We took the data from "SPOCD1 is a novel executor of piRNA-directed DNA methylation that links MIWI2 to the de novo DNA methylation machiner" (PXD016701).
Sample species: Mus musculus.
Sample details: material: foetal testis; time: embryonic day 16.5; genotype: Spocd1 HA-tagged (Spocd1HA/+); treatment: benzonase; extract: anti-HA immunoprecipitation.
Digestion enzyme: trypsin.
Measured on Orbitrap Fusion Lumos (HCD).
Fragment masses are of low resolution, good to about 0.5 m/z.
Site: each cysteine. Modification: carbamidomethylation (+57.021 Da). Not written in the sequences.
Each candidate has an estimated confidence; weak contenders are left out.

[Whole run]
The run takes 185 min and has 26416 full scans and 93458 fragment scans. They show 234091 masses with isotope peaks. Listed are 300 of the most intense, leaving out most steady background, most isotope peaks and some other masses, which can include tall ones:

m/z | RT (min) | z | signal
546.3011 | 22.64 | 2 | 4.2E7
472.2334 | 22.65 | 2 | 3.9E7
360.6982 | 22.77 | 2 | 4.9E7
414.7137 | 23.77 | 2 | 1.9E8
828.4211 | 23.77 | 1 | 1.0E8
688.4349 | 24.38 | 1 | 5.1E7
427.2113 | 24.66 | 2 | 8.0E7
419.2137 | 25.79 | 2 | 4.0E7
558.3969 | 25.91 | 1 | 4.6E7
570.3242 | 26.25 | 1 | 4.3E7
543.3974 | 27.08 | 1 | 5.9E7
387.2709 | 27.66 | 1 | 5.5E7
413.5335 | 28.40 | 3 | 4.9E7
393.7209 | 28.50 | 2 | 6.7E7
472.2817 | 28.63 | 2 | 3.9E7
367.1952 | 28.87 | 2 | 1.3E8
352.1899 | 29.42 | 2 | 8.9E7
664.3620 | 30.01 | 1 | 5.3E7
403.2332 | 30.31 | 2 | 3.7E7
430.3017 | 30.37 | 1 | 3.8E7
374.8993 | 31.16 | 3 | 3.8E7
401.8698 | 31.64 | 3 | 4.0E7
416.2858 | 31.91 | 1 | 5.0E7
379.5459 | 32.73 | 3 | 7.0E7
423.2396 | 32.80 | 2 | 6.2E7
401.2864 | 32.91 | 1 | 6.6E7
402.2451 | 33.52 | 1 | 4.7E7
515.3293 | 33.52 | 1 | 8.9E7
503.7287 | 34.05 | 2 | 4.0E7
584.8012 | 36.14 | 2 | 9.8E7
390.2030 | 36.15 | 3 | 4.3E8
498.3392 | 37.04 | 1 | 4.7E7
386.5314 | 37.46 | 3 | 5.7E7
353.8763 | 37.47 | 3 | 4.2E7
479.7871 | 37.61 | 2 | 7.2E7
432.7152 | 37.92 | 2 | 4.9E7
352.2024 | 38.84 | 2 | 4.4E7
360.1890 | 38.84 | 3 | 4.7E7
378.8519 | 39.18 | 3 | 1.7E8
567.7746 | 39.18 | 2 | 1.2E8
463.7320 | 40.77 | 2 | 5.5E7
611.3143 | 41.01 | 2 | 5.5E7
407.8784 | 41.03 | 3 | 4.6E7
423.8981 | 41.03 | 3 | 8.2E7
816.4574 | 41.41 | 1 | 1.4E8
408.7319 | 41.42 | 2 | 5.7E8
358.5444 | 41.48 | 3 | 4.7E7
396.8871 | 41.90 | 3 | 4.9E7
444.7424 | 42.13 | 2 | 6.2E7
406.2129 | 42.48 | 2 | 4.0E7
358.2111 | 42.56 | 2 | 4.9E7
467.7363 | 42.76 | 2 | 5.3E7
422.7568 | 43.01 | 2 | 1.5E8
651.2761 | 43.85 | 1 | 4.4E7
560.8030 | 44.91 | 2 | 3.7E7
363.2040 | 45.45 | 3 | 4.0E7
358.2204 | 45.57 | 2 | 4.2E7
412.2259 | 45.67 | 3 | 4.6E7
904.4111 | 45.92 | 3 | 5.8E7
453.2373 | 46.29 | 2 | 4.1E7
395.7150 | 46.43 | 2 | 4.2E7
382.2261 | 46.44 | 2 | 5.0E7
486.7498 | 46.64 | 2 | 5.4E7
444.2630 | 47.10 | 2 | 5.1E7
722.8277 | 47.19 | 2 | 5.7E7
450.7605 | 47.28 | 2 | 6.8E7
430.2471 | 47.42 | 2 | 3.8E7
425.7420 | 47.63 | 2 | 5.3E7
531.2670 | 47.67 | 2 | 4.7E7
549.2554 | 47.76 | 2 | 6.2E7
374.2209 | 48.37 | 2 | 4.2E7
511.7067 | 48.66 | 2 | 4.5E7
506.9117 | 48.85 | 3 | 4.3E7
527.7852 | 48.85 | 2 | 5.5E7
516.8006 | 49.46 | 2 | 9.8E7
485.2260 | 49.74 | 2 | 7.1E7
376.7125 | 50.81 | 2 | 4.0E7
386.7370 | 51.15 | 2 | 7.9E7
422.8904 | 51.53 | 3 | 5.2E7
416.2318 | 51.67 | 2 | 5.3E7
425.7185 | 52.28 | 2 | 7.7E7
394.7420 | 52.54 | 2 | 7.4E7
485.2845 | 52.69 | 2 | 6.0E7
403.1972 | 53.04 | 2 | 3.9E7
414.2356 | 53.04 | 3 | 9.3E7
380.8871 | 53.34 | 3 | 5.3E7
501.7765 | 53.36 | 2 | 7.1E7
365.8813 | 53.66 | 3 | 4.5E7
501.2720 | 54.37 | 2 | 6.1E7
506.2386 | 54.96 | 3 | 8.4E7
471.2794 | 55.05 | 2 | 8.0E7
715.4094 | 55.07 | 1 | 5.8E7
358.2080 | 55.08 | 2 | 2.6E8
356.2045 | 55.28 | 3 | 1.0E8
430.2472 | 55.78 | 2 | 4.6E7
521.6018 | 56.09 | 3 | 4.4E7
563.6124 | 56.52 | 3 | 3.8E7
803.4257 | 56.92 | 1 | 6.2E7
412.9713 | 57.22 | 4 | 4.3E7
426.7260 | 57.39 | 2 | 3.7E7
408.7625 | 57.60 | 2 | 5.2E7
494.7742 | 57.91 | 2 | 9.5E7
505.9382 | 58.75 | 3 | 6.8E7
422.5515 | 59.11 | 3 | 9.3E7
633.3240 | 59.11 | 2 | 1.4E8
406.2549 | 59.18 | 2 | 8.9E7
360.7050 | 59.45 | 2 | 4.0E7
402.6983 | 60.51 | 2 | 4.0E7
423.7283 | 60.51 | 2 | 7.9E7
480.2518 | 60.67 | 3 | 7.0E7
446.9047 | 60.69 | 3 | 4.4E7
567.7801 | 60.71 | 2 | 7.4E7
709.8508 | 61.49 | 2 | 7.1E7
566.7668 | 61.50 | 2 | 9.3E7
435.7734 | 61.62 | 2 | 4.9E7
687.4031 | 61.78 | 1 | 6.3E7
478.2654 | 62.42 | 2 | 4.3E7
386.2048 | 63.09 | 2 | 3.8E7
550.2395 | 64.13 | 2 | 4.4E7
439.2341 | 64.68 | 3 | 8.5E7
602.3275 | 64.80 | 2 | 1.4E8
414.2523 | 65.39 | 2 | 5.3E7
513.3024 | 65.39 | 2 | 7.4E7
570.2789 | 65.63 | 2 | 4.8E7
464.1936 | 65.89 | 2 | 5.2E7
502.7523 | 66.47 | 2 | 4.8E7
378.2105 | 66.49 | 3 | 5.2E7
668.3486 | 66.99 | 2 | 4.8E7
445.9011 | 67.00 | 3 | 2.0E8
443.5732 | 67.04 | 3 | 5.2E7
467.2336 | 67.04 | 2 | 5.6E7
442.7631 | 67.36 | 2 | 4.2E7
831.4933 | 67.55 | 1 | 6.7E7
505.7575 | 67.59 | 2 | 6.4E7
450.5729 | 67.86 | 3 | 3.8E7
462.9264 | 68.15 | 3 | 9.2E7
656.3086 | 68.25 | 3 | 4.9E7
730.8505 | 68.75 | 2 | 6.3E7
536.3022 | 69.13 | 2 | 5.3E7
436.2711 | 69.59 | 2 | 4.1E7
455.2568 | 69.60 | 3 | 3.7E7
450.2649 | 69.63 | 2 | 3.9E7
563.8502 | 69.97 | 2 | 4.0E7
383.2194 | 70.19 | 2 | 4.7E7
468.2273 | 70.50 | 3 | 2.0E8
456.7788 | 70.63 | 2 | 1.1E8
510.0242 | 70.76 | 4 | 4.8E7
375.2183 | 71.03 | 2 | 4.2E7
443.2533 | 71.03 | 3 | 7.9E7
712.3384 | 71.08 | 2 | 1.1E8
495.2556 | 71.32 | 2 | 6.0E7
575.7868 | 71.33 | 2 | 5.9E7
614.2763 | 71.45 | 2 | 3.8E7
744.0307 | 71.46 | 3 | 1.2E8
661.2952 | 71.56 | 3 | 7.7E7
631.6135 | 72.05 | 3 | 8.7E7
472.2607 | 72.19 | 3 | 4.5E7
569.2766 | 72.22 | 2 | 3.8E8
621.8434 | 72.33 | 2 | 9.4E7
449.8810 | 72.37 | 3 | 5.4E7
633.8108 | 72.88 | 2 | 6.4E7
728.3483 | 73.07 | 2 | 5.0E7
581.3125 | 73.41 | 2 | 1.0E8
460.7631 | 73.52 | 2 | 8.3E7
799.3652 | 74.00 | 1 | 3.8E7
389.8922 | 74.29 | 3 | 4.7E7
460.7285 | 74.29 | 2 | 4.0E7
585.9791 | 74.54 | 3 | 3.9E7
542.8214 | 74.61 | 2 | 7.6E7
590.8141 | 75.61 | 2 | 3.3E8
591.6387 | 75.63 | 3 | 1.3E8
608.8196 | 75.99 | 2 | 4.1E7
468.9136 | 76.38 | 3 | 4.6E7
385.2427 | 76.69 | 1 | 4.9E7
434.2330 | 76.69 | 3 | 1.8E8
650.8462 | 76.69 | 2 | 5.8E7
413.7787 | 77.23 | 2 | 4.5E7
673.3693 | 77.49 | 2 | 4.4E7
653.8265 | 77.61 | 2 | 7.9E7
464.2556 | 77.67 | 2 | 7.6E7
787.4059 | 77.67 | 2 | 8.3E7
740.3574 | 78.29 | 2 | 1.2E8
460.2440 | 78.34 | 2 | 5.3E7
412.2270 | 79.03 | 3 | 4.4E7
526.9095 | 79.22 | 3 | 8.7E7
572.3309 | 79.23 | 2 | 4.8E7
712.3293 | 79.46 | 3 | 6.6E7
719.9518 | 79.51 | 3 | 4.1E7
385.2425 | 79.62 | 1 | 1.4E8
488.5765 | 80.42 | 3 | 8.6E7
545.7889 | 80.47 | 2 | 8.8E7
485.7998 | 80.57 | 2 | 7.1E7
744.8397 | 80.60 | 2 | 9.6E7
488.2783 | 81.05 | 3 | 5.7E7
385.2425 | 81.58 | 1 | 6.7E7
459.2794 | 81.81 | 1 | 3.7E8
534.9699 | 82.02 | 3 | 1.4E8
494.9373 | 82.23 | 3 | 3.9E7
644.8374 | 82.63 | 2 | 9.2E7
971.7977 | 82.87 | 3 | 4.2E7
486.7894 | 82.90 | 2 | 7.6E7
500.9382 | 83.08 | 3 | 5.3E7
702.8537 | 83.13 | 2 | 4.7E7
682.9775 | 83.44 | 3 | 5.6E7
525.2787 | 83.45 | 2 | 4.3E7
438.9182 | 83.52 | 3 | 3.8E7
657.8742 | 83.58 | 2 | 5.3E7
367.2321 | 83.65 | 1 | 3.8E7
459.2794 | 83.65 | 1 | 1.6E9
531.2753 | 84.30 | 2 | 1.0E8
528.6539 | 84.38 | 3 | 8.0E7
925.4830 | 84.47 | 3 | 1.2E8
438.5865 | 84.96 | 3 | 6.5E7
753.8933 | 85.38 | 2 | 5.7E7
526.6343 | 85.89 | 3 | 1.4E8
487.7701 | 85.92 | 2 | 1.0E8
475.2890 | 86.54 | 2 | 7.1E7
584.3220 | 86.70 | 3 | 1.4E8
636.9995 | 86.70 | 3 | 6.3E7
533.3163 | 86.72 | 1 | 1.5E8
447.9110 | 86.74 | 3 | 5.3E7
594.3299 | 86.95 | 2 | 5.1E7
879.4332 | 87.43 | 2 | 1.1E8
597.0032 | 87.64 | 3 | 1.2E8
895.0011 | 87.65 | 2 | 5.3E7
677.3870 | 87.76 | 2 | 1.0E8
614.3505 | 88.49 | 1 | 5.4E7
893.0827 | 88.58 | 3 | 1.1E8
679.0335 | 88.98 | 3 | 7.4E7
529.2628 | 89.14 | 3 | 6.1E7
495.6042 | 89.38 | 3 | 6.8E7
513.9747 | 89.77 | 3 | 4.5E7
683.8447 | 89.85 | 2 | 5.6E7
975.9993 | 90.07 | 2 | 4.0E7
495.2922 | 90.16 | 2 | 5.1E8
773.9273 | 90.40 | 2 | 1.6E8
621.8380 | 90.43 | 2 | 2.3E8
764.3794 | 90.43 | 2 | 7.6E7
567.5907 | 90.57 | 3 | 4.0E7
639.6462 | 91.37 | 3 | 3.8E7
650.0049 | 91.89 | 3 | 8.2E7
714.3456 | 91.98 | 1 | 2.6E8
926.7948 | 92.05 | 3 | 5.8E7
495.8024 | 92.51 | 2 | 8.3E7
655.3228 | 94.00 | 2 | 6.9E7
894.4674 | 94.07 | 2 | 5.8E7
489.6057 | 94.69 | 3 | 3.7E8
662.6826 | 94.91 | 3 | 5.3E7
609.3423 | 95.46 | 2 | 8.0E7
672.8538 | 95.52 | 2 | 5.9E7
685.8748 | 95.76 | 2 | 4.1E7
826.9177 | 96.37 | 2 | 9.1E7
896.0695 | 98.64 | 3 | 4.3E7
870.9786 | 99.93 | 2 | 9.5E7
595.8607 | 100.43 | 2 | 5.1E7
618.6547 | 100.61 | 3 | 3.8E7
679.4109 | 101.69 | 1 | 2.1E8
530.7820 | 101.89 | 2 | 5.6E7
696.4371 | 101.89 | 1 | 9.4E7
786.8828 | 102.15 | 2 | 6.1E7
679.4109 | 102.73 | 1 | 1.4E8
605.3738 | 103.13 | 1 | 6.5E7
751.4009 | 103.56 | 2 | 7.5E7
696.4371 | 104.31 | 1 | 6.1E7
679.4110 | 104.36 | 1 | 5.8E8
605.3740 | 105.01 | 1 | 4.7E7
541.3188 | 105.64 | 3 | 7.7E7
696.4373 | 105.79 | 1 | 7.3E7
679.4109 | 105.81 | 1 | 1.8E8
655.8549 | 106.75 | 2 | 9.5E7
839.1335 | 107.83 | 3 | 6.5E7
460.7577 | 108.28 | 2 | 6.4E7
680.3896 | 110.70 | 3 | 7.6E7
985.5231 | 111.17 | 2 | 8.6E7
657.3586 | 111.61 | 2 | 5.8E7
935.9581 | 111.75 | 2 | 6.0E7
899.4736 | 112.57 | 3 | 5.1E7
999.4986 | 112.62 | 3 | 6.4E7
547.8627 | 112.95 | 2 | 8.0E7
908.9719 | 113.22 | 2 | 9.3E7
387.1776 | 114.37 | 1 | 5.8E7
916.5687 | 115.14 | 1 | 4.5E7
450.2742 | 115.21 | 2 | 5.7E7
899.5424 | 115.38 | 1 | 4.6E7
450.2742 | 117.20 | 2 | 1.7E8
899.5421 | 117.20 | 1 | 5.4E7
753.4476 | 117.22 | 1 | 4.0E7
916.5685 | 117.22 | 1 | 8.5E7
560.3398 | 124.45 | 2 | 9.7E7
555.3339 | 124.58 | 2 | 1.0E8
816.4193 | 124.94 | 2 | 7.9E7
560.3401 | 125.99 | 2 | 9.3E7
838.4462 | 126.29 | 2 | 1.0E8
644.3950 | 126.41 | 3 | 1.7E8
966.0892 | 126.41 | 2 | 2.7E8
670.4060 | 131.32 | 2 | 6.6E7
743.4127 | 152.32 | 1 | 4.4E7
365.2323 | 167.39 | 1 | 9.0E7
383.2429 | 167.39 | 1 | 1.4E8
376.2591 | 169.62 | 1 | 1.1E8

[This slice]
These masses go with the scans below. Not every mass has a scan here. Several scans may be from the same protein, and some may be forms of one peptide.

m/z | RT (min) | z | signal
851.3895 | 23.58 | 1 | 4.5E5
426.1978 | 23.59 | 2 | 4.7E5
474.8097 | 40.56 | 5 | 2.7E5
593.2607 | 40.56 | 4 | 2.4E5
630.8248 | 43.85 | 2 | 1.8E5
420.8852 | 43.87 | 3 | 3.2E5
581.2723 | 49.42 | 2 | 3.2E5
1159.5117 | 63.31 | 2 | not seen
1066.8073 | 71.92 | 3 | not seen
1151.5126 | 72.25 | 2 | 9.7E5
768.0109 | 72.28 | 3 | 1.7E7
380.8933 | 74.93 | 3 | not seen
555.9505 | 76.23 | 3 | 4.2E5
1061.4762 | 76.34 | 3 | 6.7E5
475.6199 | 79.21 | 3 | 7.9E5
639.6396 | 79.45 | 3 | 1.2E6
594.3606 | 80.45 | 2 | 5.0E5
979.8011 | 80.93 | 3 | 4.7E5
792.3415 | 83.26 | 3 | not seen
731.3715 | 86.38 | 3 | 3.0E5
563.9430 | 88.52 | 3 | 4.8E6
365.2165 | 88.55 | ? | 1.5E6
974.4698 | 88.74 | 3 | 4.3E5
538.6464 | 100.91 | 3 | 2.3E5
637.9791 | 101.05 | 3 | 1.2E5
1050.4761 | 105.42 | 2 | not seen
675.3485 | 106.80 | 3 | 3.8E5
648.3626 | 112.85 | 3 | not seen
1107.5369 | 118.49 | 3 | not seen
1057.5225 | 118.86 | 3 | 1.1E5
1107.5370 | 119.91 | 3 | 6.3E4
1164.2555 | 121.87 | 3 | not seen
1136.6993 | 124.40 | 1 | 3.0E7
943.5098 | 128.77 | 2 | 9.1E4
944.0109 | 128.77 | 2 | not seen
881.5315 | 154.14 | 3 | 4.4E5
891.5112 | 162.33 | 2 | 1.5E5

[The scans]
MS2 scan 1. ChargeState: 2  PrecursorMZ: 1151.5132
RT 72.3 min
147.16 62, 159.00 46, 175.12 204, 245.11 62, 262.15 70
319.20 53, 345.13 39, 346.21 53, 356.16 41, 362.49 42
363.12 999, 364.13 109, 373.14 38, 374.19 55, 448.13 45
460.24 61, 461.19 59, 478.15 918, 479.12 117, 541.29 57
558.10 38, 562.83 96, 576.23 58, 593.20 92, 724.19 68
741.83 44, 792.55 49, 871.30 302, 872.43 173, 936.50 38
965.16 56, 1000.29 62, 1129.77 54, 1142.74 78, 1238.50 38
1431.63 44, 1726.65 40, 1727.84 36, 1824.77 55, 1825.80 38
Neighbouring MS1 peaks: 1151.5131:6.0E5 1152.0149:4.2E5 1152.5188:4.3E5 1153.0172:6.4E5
Identified fragments:
y1 +R: 175.12
y2 +S: 262.15
y3 +T: 363.12
y4 +D: 478.15
y5 +D: 593.20
y6 +M: 724.19
y7 +F: 871.30
y8 +E: 1000.29
y12++: 741.83
y13++ +T: 792.55
y15++ +QC: 936.50
y16++ +G: 965.16
b2 +TG: 159.00
b4 +SQ: 374.19
b13: 1431.63
b16 +FMD: 1824.77
y2-NH3: 245.11
y3-H2O: 345.13
y4-H2O: 460.24
y5-NH3: 576.23
y10-NH3: 1238.50
y14-NH3: 1726.65
b4-H2O: 356.16
b6-H2O: 541.29
y3 isotope: 364.13
y4 isotope: 479.12
y7 isotope: 872.43
y14-NH3 isotope: 1727.84
b16 isotope: 1825.80
Best hit: TGSQGQCTQVRVEFMDDTSR [confident, 99%]
Source protein: Small ribosomal subunit protein eS28 (Rps28, P62858)

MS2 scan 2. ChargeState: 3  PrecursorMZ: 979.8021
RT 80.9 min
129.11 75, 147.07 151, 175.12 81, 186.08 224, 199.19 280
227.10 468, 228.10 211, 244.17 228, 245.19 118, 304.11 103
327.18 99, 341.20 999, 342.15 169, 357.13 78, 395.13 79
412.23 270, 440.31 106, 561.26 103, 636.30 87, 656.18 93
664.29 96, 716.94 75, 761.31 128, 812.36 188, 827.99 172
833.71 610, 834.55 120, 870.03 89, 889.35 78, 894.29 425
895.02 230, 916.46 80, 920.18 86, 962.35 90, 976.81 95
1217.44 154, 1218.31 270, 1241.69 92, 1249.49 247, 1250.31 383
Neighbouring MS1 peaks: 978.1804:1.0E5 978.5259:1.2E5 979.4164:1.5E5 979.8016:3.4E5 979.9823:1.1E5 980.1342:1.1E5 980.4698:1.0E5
Identified fragments:
y1 +R: 175.12
y2 +E: 304.11
y4 +QE: 561.26
y6 +AE: 761.31
y7 +Q: 889.35
y15++: 920.18
y16++ +L: 976.81
y21++: 1249.49
y21+++: 833.71
b2 +IL: 227.10
b3 +N: 341.20
b4 +V: 440.31
b12: 1241.69
y18-H2O+++: 716.94
a2: 199.19
a4: 412.23
Best hit: ILNVPM(+15.99)SSQLAANHWNQQQAEQEER [probable, 90%]
Source protein: Regulator of nonsense transcripts 2 (Upf2, A2AT37)

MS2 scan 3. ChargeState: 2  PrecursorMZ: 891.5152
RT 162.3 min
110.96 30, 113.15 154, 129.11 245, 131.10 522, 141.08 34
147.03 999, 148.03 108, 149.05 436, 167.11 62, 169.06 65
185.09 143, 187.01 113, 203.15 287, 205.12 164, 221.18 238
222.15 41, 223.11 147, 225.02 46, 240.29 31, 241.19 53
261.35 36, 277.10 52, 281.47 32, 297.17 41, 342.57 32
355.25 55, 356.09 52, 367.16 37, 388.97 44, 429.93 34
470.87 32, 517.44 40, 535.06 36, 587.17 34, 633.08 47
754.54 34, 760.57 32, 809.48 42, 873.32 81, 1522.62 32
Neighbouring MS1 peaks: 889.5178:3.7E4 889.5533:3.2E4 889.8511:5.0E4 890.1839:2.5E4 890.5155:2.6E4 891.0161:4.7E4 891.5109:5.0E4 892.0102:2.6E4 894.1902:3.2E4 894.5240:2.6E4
Identified fragments: none made
Best hit: unassigned

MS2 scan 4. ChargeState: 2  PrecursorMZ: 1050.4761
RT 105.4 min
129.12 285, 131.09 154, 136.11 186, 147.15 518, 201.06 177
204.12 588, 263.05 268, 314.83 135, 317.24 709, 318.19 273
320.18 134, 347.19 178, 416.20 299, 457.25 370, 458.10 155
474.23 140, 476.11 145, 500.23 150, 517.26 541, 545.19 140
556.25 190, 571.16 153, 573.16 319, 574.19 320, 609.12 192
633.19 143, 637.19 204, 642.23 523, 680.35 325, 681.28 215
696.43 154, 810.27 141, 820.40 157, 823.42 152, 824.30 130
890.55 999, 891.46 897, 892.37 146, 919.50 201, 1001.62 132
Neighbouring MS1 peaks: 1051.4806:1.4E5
Identified fragments:
y1 +K: 147.15
y2 +G: 204.12
y3 +L: 317.24
y4 +V: 416.20
y5 +T: 517.26
y6 +Y: 680.35
y8 +PL: 890.55
y17++: 919.50
b2 +M(+15.99)D: 263.05
b3 +G: 320.18
b5 +PG: 474.23
b6 +Y: 637.19
b8 +GE: 823.42
y1-H2O: 129.12
y5-NH3: 500.23
y9-H2O: 1001.62
a6: 609.12
Imm-Y: 136.11
Best hit: M(+15.99)DGPGYGEEEEPLYTVLGK [confident, 99%]
Source protein: DDB1- and CUL4-associated factor 13 (Dcaf13, Q6PAC3)

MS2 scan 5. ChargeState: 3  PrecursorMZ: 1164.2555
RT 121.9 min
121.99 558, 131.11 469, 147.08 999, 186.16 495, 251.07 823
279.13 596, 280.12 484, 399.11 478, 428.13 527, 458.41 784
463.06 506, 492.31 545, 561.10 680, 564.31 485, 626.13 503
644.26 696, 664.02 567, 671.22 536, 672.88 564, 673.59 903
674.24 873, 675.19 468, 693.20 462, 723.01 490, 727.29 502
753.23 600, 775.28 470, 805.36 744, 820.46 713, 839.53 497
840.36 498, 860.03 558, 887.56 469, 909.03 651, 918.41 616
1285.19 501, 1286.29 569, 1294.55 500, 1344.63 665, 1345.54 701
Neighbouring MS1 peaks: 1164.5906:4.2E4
Identified fragments:
y3 +CKR: 463.06
y7: 918.41
y11: 1344.63
y11++: 672.88
b2 +DY: 279.13
b7: 805.36
b6-H2O: 674.24
a2: 251.07
b6-H2O isotope: 675.19
y11 isotope: 1345.54
Best hit: DYVNSLLVQGGVGSLPGTSDSVPTLDVENICKR as its M+1 isotope [possible, 60%]
Source protein: Lamina-associated polypeptide 2, isoforms alpha/zeta (Tmpo, Q61033), if the peptide is right

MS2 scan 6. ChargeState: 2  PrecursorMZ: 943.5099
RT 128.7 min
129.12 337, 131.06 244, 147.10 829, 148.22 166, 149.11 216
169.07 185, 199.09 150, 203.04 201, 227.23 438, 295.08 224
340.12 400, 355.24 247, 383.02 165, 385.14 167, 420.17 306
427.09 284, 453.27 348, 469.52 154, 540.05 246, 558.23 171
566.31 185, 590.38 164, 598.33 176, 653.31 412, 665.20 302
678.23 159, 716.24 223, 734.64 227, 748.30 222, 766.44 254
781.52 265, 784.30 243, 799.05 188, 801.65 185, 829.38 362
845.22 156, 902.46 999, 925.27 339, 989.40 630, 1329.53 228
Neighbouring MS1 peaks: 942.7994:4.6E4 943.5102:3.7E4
Identified fragments:
y1 +K: 147.10
y3 +CL: 420.17
y5 +GL: 590.38
y7 +GS: 734.64
y9 +PA: 902.46
y10 +S: 989.40
y13++ +LLL: 665.20
b5: 558.23
b7 +LL: 784.30
y1-H2O: 129.12
y7-H2O: 716.24
b4-H2O: 427.09
b5-H2O: 540.05
b6-H2O: 653.31
b7-H2O: 766.44
Best hit: SMPELLLLSPAGSGLCLK [probable, 90%]
Source protein: Zinc finger protein 318 (Znf318, Q99PP2)

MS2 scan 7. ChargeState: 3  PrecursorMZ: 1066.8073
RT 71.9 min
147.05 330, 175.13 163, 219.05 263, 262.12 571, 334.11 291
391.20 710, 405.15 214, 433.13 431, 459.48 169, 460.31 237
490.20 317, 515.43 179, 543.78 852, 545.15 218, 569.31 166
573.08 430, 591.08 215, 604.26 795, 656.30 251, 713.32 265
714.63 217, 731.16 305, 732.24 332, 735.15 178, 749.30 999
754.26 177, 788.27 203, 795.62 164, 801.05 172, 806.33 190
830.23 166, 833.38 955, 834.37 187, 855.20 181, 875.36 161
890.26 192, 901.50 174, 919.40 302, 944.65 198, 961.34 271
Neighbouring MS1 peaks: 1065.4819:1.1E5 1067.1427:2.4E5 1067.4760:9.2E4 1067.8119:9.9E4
Identified fragments:
y1 +R: 175.13
y2 +S: 262.12
y3 +E: 391.20
y5 +NV: 604.26
y6 +Q: 732.24
y7 +T: 833.38
y8 +Q: 961.34
y17++: 875.36
b2 +M(+15.99)A: 219.05
b3 +D: 334.11
b4 +V: 433.13
b6 +GT: 591.08
b8 +SA: 749.30
b9 +G: 806.33
b10 +I: 919.40
b9-H2O: 788.27
a4: 405.15
y4 or b5: 490.20
y7 isotope: 834.37
Best hit: M(+15.99)ADVGTSAGISEADGAAAQTSADGSQTQNVESR [confident, 99%]
Source protein: Melanoma-associated antigen D1 (Maged1, Q9QYH6)

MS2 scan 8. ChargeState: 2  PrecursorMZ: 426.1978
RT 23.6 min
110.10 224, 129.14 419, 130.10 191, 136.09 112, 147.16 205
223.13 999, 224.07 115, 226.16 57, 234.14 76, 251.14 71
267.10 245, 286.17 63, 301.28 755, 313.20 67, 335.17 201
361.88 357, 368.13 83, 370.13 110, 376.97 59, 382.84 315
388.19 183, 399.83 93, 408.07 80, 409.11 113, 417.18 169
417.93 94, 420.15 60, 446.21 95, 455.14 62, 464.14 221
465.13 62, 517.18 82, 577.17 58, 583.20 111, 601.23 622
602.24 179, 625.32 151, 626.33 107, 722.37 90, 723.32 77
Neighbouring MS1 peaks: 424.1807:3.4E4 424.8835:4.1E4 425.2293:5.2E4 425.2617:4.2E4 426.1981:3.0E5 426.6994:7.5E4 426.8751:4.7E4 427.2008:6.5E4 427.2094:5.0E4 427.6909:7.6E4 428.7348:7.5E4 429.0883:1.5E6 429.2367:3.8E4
Identified fragments:
y1 +K: 147.16
y2 +S: 234.14
y3 +T: 335.17
y4 +E: 464.14
y5 +H: 601.23
y5++: 301.28
y6++ +Y: 382.84
b2 +SY: 251.14
b3 +H: 388.19
b4 +E: 517.18
y1-H2O: 129.14
y4-H2O: 446.21
y5-H2O: 583.20
b3-H2O: 370.13
a2: 223.13
p-H2O++: 417.18
Imm-H: 110.10
Imm-Y: 136.09
y4 isotope: 465.13
y5 isotope: 602.24
Best hit: SYHETSK [confident, 99%]
Source protein: Melanoma-associated antigen D1 (Maged1, Q9QYH6)

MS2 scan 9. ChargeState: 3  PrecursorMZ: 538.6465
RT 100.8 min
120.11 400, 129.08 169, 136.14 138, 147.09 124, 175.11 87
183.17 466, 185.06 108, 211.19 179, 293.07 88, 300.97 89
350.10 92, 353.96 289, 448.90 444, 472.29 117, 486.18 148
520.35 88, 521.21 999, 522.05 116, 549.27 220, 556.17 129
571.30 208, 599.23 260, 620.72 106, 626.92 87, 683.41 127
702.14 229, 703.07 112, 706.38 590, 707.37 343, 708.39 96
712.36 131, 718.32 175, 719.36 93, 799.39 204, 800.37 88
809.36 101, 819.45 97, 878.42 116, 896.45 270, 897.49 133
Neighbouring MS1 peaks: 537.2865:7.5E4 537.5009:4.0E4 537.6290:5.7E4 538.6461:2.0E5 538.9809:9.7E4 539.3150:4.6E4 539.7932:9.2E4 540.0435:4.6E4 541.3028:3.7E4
Identified fragments:
y1 +K: 147.09
y4 +QNP: 486.18
y5 +L: 599.23
y6 +L: 712.36
y7 +S: 799.39
y8 +P: 896.45
y8++: 448.90
b5: 571.30
b6 +F: 718.32
y1-H2O: 129.08
y8-H2O: 878.42
Imm-F: 120.11
b6 isotope: 719.36
y7 isotope: 800.37
y8 isotope: 897.49
Best hit: TKIDLFPSLLQNPK [confident, 99%]
Source protein: Zinc finger protein 318 (Znf318, Q99PP2)

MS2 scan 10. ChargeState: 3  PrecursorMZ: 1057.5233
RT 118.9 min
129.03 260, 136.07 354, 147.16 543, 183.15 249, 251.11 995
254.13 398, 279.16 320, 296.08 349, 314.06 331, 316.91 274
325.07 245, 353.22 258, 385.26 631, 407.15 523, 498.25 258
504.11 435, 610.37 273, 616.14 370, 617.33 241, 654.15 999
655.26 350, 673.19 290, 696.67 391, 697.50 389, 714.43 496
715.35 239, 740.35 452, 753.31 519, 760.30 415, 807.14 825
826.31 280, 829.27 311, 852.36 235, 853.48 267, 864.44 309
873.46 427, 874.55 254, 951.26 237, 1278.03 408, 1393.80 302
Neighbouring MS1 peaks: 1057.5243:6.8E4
Identified fragments:
y1 +K: 147.16
y4 +GYH: 504.11
y15++: 807.14
y16++ +N: 864.44
y24+++: 853.48
b4: 498.25
b7 +LAM(+15.99): 829.27
y1-H2O: 129.03
Imm-Y: 136.07
Best hit: HCTVLAM(+15.99)SNLLNANVDSGLMHSIGLGYHK as its M+2 isotope [unlikely, 35%] / IHTGEKPHECNQCGKAFARHSTLQVHK [unlikely, 5%]
Source protein: Neurofibromin (Nf1, Q04690), if the peptide is right

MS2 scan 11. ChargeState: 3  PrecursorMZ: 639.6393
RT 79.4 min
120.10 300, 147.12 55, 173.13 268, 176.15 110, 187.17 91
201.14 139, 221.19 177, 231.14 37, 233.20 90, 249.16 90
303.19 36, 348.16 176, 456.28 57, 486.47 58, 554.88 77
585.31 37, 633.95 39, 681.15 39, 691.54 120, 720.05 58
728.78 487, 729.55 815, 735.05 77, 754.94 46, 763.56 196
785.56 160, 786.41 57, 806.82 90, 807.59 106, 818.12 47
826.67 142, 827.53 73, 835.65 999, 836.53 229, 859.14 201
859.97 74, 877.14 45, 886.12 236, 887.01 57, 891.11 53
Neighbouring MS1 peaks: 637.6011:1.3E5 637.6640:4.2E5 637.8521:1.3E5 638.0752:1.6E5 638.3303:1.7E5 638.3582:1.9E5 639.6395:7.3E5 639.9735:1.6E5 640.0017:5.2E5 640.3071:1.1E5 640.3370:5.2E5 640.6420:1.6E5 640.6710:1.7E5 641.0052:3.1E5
Identified fragments:
y1 +K: 147.12
y5: 691.54
y12++: 728.78
y12+++: 486.47
y13++ +I: 785.56
y14++ +F: 859.14
b2 +SL: 201.14
b3 +F: 348.16
b15++: 886.12
y12-H2O++: 720.05
b15-H2O++: 877.14
a2: 173.13
p-H2O+++: 633.95
Imm-F: 120.10
Best hit: SLFIPSESSYDRCVEK [probable, 90%]
Source protein: Lamina-associated polypeptide 2, isoforms alpha/zeta (Tmpo, Q61033)

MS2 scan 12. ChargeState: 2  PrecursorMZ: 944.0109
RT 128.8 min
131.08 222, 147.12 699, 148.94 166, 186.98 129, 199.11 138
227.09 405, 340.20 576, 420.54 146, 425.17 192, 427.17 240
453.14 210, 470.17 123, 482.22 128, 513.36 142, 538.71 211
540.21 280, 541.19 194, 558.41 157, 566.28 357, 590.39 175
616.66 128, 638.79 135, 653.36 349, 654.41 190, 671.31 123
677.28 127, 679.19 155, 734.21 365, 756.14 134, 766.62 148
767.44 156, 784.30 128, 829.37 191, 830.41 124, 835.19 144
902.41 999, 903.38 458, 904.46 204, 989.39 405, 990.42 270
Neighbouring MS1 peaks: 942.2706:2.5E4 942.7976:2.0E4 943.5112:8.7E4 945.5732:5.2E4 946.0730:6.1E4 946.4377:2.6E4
Identified fragments:
y1 +K: 147.12
y5: 590.39
y6 +S: 677.28
y7 +G: 734.21
y9 +PA: 902.41
y10 +S: 989.39
b5: 558.41
b6 +L: 671.31
b7 +L: 784.30
b4-H2O: 427.17
b5-H2O: 540.21
b6-H2O: 653.36
b6-H2O isotope: 654.41
y9 isotope: 903.38
y10 isotope: 990.42
Best hit: SMPELLLLSPAGSGLCLK as its M+1 isotope [confident, 99%]
Source protein: Zinc finger protein 318 (Znf318, Q99PP2)

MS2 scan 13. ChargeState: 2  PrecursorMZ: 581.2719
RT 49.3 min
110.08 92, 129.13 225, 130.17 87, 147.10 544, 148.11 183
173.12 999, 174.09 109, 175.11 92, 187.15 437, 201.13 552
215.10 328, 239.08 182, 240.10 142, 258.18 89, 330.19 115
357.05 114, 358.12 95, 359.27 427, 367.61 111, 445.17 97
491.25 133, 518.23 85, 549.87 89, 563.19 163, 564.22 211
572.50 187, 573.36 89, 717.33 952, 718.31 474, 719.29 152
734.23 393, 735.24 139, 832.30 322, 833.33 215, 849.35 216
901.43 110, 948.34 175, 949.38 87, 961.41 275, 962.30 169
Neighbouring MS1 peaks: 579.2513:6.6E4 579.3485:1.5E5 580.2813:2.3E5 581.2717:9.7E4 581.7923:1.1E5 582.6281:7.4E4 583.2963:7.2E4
Identified fragments:
y1 +R: 175.11
y5: 491.25
y7 +PE: 717.33
y7++: 359.27
y8 +D: 832.30
y9 +E: 961.41
b2 +SL: 201.13
b3 +E: 330.19
b4 +D: 445.17
y2-H2O: 258.18
a2: 173.12
p-H2O++: 572.50
y7 isotope: 718.31
y8 isotope: 833.33
y9 isotope: 962.30
Best hit: SLEDPESAGTR [confident, 99%]
Source protein: Zinc finger protein 318 (Znf318, Q99PP2)

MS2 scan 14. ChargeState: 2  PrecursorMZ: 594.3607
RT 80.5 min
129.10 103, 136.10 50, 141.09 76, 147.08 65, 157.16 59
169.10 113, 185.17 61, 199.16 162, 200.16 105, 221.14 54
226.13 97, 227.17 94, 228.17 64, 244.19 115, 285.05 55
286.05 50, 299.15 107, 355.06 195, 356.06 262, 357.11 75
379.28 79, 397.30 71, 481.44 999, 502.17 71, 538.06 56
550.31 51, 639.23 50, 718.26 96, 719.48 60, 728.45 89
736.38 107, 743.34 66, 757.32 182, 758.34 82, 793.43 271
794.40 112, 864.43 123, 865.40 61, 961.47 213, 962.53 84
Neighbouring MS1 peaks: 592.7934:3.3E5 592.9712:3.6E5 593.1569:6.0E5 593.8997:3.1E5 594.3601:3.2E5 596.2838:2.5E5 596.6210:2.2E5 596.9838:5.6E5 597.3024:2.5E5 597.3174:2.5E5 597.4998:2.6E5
Identified fragments:
y1 +K: 147.08
y2 +P: 244.19
y6: 639.23
y7 +P: 736.38
y8 +G: 793.43
y8++: 397.30
y9 +A: 864.43
y10 +P: 961.47
y10++: 481.44
y11++ +L: 538.06
b2 +LL: 227.17
y1-H2O: 129.10
y2-H2O: 226.13
a2: 199.16
y8 isotope: 794.40
y9 isotope: 865.40
y10 isotope: 962.53
Best hit: LLPAGPGPQLPK [confident, 99%]
Source protein: DENN domain-containing protein 2D (Dennd2d, Q91VV4)

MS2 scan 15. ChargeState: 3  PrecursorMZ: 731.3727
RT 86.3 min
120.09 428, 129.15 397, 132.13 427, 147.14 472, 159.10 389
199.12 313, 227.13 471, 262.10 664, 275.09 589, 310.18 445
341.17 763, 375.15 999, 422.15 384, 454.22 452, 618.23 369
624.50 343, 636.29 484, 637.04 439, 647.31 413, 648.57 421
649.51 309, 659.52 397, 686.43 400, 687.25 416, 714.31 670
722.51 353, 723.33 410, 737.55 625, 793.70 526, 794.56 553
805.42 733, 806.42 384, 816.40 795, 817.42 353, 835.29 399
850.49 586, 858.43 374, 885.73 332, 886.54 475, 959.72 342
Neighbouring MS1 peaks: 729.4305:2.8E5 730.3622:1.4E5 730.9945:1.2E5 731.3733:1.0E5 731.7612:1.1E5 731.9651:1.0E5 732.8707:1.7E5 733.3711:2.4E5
Identified fragments:
y7: 816.40
y11++: 636.29
y12++ +T: 687.25
y15++ +LLT: 850.49
y17++ +FA: 959.72
b2 +NC: 275.09
b3 +F: 422.15
y13++ or b13++: 737.55
Imm-F: 120.09
y7 isotope: 817.42
Best hit: NCFALLTTPETKPSDTQIR [probable, 90%]
Source protein: Vacuolar protein sorting 13D (Vps13d, B1ART2)

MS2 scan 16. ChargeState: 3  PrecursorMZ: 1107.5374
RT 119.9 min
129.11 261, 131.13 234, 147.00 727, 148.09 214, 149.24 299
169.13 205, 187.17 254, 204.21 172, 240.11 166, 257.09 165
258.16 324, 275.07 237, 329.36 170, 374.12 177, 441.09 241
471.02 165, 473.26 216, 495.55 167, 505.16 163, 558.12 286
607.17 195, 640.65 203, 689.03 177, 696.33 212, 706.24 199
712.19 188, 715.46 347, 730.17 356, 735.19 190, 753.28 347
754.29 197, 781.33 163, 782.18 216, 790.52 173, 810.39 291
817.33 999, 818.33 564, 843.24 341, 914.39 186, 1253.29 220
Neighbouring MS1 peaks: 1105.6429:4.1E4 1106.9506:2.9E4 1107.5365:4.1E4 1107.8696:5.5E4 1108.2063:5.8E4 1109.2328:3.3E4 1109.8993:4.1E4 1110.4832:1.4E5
Identified fragments:
y1 +K: 147.00
y2 +Q: 275.07
y3 +V: 374.12
y4 +V: 473.26
y6 +EL: 715.46
y7 +Q: 843.24
b5: 558.12
b7 +MQ: 817.33
b8 +P: 914.39
y2-H2O: 257.09
b15-H2O++: 810.39
y1-H2O or y2-H2O++: 129.11
b7 isotope: 818.33
Best hit: SPPM(+15.99)EMQPPVSPQQSECNPVGALQELVVQK [likely, 75%] / SPPMEM(+15.99)QPPVSPQQSECNPVGALQELVVQK [unlikely, 15%]
Source protein: RISC-loading complex subunit TARBP2 (Tarbp2, P97473)

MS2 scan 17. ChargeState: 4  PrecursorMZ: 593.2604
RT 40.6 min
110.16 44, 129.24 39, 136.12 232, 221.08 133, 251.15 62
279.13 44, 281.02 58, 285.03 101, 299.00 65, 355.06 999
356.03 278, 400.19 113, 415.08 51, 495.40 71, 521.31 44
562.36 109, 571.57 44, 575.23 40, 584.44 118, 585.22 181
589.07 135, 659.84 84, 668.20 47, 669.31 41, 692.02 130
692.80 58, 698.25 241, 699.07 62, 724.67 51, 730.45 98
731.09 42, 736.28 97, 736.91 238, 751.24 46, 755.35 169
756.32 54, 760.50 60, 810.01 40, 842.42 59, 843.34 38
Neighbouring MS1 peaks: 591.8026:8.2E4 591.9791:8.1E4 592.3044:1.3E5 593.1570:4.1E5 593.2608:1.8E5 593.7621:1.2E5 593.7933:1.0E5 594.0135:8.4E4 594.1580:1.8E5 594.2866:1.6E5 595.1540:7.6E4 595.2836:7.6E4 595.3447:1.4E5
Identified fragments:
y5: 521.31
y6 +F: 668.20
y7 +S: 755.35
y8 +S: 842.42
y14++: 692.02
y15++ +H: 760.50
y16++ +V: 810.01
y19+++ +TEK: 659.84
y20+++ +D: 698.25
b2 +YD: 279.13
a2: 251.15
p-H2O++++: 589.07
Imm-H: 110.16
Imm-Y: 136.12
y7 isotope: 756.32
y8 isotope: 843.34
Best hit: YDDTEKVHSSGGDHSSFTSGTR [confident, 99%]
Source protein: Zinc finger protein 318 (Znf318, Q99PP2)

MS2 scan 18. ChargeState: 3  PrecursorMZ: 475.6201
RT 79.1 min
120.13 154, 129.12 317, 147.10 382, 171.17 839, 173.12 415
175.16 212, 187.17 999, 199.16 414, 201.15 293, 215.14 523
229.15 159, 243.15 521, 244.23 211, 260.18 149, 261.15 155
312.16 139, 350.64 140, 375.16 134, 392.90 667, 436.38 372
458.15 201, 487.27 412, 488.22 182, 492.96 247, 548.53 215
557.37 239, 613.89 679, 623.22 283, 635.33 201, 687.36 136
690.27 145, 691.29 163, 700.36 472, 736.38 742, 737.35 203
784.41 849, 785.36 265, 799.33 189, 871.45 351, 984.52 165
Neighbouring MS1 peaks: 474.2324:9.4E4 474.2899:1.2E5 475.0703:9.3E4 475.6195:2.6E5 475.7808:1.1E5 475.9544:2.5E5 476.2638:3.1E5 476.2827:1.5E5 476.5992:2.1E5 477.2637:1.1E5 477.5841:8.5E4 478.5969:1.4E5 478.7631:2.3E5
Identified fragments:
y1 +R: 175.16
y4 +PSK: 487.27
y6 +SL: 687.36
y7 +P: 784.41
y7++: 392.90
y8 +S: 871.45
y8++: 436.38
y9 +L: 984.52
y9++: 492.96
y10++ +E: 557.37
y11++ +I: 613.89
b2 +VV: 199.16
b3 +I: 312.16
y10-H2O++: 548.53
a2: 171.17
y4 isotope: 488.22
y7 isotope: 785.36
Best hit: VVIELSPSLPSKR [confident, 99%]
Source protein: Zinc finger protein 318 (Znf318, Q99PP2)

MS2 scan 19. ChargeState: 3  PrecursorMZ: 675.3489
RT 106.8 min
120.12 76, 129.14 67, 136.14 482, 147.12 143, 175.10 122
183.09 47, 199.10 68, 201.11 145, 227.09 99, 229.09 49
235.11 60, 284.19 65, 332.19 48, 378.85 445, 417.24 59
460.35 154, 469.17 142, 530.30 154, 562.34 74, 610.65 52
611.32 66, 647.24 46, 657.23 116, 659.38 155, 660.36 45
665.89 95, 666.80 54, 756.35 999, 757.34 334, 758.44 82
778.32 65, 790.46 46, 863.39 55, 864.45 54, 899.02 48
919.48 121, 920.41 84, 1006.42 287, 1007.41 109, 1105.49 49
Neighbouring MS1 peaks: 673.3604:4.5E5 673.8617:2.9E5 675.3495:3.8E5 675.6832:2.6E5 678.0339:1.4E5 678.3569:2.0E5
Identified fragments:
y1 +R: 175.10
y3 +IE: 417.24
y4 +I: 530.30
y5 +E: 659.38
y6 +P: 756.35
y6++: 378.85
y7 +Y: 919.48
y7++: 460.35
b2 +DI: 229.09
b6: 790.46
b8 +TD: 1006.42
b9 +V: 1105.49
a2: 201.11
Imm-Y: 136.14
y5 isotope: 660.36
y6 isotope: 757.34
y7 isotope: 920.41
b8 isotope: 1007.41
Best hit: DIIREYTDVYPEIIER [confident, 99%]
Source protein: Melanoma-associated antigen D1 (Maged1, Q9QYH6)

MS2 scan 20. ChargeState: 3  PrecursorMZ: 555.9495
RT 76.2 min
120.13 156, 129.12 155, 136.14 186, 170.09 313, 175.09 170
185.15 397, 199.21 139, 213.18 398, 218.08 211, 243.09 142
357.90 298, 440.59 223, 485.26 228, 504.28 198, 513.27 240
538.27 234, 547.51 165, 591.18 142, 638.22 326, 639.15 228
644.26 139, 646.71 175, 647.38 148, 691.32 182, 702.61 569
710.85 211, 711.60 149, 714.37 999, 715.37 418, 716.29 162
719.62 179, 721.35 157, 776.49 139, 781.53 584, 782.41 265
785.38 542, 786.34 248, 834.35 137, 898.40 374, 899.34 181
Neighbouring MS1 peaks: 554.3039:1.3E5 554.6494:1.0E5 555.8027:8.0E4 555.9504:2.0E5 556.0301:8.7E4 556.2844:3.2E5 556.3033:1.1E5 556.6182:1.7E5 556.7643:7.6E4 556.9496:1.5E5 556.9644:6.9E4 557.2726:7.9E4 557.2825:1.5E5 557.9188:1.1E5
Identified fragments: none made
Best hit: no peptide assigned

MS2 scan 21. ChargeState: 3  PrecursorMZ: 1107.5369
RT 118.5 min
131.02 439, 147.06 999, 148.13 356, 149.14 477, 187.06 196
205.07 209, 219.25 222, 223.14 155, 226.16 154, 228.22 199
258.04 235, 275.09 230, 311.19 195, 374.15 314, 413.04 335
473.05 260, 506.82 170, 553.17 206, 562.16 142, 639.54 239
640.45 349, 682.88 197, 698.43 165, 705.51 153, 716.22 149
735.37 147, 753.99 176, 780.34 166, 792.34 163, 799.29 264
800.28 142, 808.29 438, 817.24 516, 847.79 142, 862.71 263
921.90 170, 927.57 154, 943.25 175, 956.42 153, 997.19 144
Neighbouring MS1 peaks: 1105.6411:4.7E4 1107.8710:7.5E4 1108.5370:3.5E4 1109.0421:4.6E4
Identified fragments:
y1 +K: 147.06
y2 +Q: 275.09
y3 +V: 374.15
y8: 956.42
b4: 413.04
b7 +EM(+15.99)Q: 817.24
y2-NH3: 258.04
b7-H2O: 799.29
b7-H2O isotope: 800.28
Best hit: SPPMEM(+15.99)QPPVSPQQSECNPVGALQELVVQK [possible, 60%] / SPPM(+15.99)EMQPPVSPQQSECNPVGALQELVVQK [unlikely, 30%]
Source protein: RISC-loading complex subunit TARBP2 (Tarbp2, P97473)

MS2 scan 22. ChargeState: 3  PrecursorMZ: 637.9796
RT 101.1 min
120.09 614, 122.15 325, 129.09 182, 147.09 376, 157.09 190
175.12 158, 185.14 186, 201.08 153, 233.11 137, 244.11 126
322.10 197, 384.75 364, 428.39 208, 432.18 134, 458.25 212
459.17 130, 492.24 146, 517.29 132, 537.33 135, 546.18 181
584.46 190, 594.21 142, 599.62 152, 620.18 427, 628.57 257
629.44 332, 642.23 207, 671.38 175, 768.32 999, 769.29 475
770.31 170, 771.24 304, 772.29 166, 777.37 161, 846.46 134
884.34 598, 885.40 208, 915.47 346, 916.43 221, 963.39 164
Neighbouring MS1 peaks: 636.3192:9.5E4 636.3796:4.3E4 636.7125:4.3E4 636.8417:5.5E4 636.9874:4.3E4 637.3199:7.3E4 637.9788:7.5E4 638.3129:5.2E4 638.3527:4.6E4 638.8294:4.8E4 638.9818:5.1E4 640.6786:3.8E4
Identified fragments:
y1 +R: 175.12
y5: 671.38
y6 +P: 768.32
y6++: 384.75
y7 +F: 915.47
y7++: 458.25
b8: 771.24
b9 +L: 884.34
y1-H2O: 157.09
Imm-F: 120.09
y6 isotope: 769.29
b8 isotope: 772.29
b9 isotope: 885.40
y7 isotope: 916.43
Best hit: ASEHSSGDLIFPSYFVR [confident, 99%]
Source protein: Vacuolar protein sorting 13D (Vps13d, B1ART2)

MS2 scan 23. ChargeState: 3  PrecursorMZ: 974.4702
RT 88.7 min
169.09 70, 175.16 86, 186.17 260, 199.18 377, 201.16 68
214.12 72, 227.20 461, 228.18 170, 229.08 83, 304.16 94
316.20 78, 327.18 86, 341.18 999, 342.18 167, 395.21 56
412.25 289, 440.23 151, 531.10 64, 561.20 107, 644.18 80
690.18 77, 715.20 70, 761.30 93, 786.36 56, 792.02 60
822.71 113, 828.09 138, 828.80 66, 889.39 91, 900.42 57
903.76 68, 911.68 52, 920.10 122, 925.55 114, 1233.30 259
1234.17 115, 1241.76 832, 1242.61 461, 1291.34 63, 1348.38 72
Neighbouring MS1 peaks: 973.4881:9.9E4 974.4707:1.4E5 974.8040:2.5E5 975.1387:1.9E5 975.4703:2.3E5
Against scan 2, this peptide measures about 16.00 Da lighter. The peaks in common include scan 2's b3, b4, y1, y2, y4, y6, y7 and y15++. Shifted by that mass, divided by the ion's charge: scan 2's y21++ to 1241.76, y21+++ to 828.09.
Identified fragments:
y1 +R: 175.16
y2 +E: 304.16
y4 +QE: 561.20
y5 +E: 690.18
y6 +A: 761.30
y7 +Q: 889.39
y12++: 792.02
y15++ +AAN: 920.10
y21++: 1241.76
y21+++: 828.09
y22++ +V: 1291.34
y23++ +N: 1348.38
b2 +IL: 227.20
b3 +N: 341.18
b4 +V: 440.23
a2: 199.18
a4: 412.25
Best hit: ILNVPMSSQLAANHWNQQQAEQEER [probable, 90%]
Source protein: Regulator of nonsense transcripts 2 (Upf2, A2AT37)

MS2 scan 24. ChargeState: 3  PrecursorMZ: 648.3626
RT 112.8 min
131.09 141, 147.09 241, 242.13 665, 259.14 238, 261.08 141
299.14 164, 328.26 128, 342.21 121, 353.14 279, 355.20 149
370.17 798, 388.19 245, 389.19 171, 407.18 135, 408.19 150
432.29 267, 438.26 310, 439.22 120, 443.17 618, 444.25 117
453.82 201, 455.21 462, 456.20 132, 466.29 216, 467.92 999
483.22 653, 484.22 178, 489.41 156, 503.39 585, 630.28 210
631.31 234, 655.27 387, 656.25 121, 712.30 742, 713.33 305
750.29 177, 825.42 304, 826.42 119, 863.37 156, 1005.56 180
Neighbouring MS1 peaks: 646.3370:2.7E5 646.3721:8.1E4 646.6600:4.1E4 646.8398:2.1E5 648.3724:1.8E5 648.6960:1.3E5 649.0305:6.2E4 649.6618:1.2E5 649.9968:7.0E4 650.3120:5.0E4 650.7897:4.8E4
Identified fragments:
y1 +K: 147.09
y4 +PAQ: 443.17
y6 +PD: 655.27
y7 +G: 712.30
y8 +L: 825.42
b8: 750.29
b9 +L: 863.37
b9++: 432.29
b10++ +A: 467.92
b11 +A: 1005.56
b11++: 503.39
y4 isotope: 444.25
y6 isotope: 656.25
y7 isotope: 713.33
y8 isotope: 826.42
Best hit: GGPRPDGILAALLGPDPAQK [probable, 90%]
Source protein: Collagen alpha-1(XXVI) chain (Col26a1, Q91VF6)

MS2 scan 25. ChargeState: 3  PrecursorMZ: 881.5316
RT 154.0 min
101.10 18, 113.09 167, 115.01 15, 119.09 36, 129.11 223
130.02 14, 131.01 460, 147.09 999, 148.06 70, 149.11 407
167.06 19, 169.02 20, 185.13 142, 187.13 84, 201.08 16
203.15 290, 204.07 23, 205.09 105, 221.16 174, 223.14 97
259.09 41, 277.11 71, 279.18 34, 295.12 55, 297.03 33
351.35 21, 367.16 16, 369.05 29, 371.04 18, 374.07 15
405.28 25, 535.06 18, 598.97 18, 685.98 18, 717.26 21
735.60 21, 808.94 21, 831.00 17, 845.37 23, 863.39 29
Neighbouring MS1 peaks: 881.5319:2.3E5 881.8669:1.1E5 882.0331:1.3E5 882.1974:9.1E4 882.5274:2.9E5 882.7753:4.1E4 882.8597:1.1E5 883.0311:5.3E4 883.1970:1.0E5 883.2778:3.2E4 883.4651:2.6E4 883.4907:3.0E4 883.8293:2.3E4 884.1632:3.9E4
Identified fragments: none made
Best hit: no confident match

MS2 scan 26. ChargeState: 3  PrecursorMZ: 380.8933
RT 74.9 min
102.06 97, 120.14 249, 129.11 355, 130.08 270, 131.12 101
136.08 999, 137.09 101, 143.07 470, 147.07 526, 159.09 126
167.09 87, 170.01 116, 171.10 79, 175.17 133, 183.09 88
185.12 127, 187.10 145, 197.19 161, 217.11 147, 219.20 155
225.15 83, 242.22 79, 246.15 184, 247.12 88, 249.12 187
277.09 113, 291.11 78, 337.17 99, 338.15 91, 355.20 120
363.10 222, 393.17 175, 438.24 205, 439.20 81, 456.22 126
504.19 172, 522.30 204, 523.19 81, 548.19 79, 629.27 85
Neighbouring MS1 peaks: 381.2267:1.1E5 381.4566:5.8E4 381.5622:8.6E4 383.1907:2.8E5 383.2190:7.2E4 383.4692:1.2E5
Identified fragments:
y1 +K: 147.07
y2 +V: 246.15
y3 +F: 393.17
y3++: 197.19
y4 +E: 522.30
b2 +KL: 242.22
b3 +L: 355.20
b4 +T: 456.22
y1-H2O: 129.11
b2-NH3: 225.15
b3-H2O: 337.17
b4-H2O: 438.24
Imm-F: 120.14
Imm-Y: 136.08
b4-H2O isotope: 439.20
y4 isotope: 523.19
Best hit: KLLTYEFVK [confident, 99%]
Source protein: Melanoma-associated antigen D1 (Maged1, Q9QYH6)

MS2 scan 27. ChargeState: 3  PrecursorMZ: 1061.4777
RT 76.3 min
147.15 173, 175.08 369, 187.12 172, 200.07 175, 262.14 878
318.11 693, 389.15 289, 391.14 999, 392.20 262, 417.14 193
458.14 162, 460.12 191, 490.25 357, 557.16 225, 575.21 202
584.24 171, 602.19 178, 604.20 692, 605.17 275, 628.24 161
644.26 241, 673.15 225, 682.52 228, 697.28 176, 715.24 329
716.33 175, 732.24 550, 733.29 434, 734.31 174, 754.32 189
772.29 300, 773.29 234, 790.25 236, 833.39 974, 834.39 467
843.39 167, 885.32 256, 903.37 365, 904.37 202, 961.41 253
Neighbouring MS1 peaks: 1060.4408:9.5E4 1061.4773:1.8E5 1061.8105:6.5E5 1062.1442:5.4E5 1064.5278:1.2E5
Relative to scan 7, the neutral mass is about 15.99 Da lighter. The peaks in common include that scan's y1, y2, y3, y5, y6, y7 and y8. Moved by the same mass: scan 7's b3 to 318.11, b4 to 417.14, b6 to 575.21, b9 to 790.25, b10 to 903.37.
Identified fragments:
y1 +R: 175.08
y2 +S: 262.14
y3 +E: 391.14
y4 +V: 490.25
y5 +N: 604.20
y6 +Q: 732.24
y7 +T: 833.39
y8 +Q: 961.41
b3 +MAD: 318.11
b4 +V: 417.14
b6 +GT: 575.21
b9 +SAG: 790.25
b10 +I: 903.37
b6-H2O: 557.16
b7-H2O: 644.26
b8-H2O: 715.24
b9-H2O: 772.29
b10-H2O: 885.32
b19-H2O++: 843.39
a4: 389.15
y3 isotope: 392.20
y5 isotope: 605.17
b8-H2O isotope: 716.33
y7 isotope: 834.39
b10 isotope: 904.37
Best hit: MADVGTSAGISEADGAAAQTSADGSQTQNVESR [probable, 90%]
Source protein: Melanoma-associated antigen D1 (Maged1, Q9QYH6)

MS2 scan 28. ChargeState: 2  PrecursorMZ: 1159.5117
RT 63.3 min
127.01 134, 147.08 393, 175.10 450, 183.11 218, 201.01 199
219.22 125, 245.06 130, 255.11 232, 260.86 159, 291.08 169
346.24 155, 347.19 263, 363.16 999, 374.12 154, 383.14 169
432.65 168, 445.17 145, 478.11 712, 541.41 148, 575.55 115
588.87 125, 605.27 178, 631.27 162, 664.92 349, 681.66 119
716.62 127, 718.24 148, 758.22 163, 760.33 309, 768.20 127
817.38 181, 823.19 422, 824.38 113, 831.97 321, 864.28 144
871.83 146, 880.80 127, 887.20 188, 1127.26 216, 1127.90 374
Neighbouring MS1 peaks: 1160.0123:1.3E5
Compared with scan 1, the neutral mass is about 16.00 Da heavier. The peaks in common include that scan's b4, y1, y3 and y4. Shifted by that mass: scan 1's y7 to 887.20.
Identified fragments:
y1 +R: 175.10
y3 +TS: 363.16
y4 +D: 478.11
y7 +FM(+15.99)D: 887.20
y14++: 880.80
b4: 374.12
y2-NH3: 245.06
Best hit: TGSQGQCTQVRVEFM(+15.99)DDTSR [probable, 90%]
Source protein: Small ribosomal subunit protein eS28 (Rps28, P62858)

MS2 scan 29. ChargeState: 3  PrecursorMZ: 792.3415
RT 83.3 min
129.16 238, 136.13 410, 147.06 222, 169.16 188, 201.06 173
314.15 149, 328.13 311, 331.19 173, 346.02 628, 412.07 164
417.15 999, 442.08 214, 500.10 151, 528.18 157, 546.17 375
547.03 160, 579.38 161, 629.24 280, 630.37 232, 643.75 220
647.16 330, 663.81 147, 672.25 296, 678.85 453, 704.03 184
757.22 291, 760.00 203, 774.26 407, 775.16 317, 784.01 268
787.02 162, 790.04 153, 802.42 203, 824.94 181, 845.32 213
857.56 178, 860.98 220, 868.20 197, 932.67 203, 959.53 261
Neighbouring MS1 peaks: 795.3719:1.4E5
Identified fragments:
y1 +K: 147.06
y6: 774.26
y7 +A: 845.32
y10++ +YYD: 643.75
y12++ +YE: 790.04
y14++ +AA: 860.98
b3 +QSD: 331.19
b6++ +QPV: 328.13
b3-NH3: 314.15
b4-NH3: 442.08
a5: 528.18
Imm-Y: 136.13
Best hit: QSDQPVAAYEYYDAGSHWCK [probable, 90%]
Source protein: Zinc finger protein 318 (Znf318, Q99PP2)

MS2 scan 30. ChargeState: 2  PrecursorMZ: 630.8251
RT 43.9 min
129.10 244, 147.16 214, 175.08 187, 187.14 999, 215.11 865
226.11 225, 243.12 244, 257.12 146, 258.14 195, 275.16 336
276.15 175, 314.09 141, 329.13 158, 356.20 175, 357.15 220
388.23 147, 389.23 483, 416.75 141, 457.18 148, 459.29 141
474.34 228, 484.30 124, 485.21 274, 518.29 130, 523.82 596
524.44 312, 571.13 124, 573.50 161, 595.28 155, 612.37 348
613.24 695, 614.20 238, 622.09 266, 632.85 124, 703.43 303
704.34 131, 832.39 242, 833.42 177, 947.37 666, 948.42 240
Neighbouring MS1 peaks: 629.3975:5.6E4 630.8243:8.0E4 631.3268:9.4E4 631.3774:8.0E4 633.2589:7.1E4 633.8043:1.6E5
Identified fragments:
y1 +K: 147.16
y2 +K: 275.16
y3 +N: 389.23
y6 +SNI: 703.43
y7 +E: 832.39
y7++: 416.75
y8 +D: 947.37
y8++: 474.34
y9++ +V: 523.82
y10++ +V: 573.50
b2 +DV: 215.11
b3 +V: 314.09
y1-H2O: 129.10
y2-H2O: 257.12
y2-NH3: 258.14
y4-H2O: 484.30
y4-NH3: 485.21
a2: 187.14
p-H2O++: 622.09
y6 isotope: 704.34
y8 isotope: 948.42
Best hit: DVVDESNINKK [confident, 99%]
Source protein: Neurofibromin (Nf1, Q04690)

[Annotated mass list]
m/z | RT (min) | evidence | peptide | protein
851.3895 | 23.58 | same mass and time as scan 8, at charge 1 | SYHETSK | Maged1
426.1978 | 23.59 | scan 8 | SYHETSK | Maged1
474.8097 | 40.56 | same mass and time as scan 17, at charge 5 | YDDTEKVHSSGGDHSSFTSGTR | Znf318
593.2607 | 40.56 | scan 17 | YDDTEKVHSSGGDHSSFTSGTR | Znf318
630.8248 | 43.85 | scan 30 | DVVDESNINKK | Nf1
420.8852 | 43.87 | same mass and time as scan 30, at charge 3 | DVVDESNINKK | Nf1
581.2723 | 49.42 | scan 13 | SLEDPESAGTR | Znf318
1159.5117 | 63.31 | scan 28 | TGSQGQCTQVRVEFM(+15.99)DDTSR | Rps28
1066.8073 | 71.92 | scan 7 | M(+15.99)ADVGTSAGISEADGAAAQTSADGSQTQNVESR | Maged1
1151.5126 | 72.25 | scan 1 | TGSQGQCTQVRVEFMDDTSR | Rps28
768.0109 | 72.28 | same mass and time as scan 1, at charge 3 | TGSQGQCTQVRVEFMDDTSR | Rps28
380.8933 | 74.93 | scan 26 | KLLTYEFVK | Maged1
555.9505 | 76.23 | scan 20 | not assigned | -
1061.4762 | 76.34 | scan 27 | MADVGTSAGISEADGAAAQTSADGSQTQNVESR | Maged1
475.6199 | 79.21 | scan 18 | VVIELSPSLPSKR | Znf318
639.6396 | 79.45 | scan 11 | SLFIPSESSYDRCVEK | Tmpo
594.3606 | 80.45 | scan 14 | LLPAGPGPQLPK | Dennd2d
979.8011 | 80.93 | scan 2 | ILNVPM(+15.99)SSQLAANHWNQQQAEQEER | Upf2
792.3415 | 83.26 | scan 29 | QSDQPVAAYEYYDAGSHWCK | Znf318
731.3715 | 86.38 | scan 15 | NCFALLTTPETKPSDTQIR | Vps13d
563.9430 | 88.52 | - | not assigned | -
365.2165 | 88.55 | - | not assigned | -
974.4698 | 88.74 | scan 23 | ILNVPMSSQLAANHWNQQQAEQEER | Upf2
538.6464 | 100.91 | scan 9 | TKIDLFPSLLQNPK | Znf318
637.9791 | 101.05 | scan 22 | ASEHSSGDLIFPSYFVR | Vps13d
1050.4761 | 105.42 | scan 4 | M(+15.99)DGPGYGEEEEPLYTVLGK | Dcaf13
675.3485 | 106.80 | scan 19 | DIIREYTDVYPEIIER | Maged1
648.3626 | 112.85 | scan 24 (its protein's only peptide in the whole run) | GGPRPDGILAALLGPDPAQK | Col26a1 (rests on one peptide)
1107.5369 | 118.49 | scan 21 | SPPMEM(+15.99)QPPVSPQQSECNPVGALQELVVQK (site uncertain) | Tarbp2
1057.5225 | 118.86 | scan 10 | HCTVLAM(+15.99)SNLLNANVDSGLMHSIGLGYHK as its M+2 isotope (only a guess) | Nf1, if the peptide is right
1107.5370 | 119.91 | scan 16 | SPPM(+15.99)EMQPPVSPQQSECNPVGALQELVVQK (site uncertain) | Tarbp2
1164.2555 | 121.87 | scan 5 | DYVNSLLVQGGVGSLPGTSDSVPTLDVENICKR as its M+1 isotope (uncertain) | Tmpo, if the peptide is right
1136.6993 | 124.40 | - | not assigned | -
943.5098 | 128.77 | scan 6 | SMPELLLLSPAGSGLCLK | Znf318
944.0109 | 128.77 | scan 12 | SMPELLLLSPAGSGLCLK as its M+1 isotope | Znf318
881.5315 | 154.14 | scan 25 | not assigned | -
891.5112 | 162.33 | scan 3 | not assigned | -

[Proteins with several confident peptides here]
- Scans 6, 9, 12, 13, 17, 18 and 29: 6 peptides of Zinc finger protein 318 (Znf318, Q99PP2). These scans cover residues 310-331, 584-594, 1072-1091 and 1873-1917 of its 2237 residues.
- Scans 7, 8, 19, 26 and 27: 4 peptides of Melanoma-associated antigen D1 (Maged1, Q9QYH6). These scans cover residues 204-236, 497-512, 602-610 and 635-641 of its 775 residues.
- Scans 15 and 22: 2 peptides of Vacuolar protein sorting 13D (Vps13d, B1ART2). These scans cover residues 897-915 and 2179-2195 of its 4390 residues.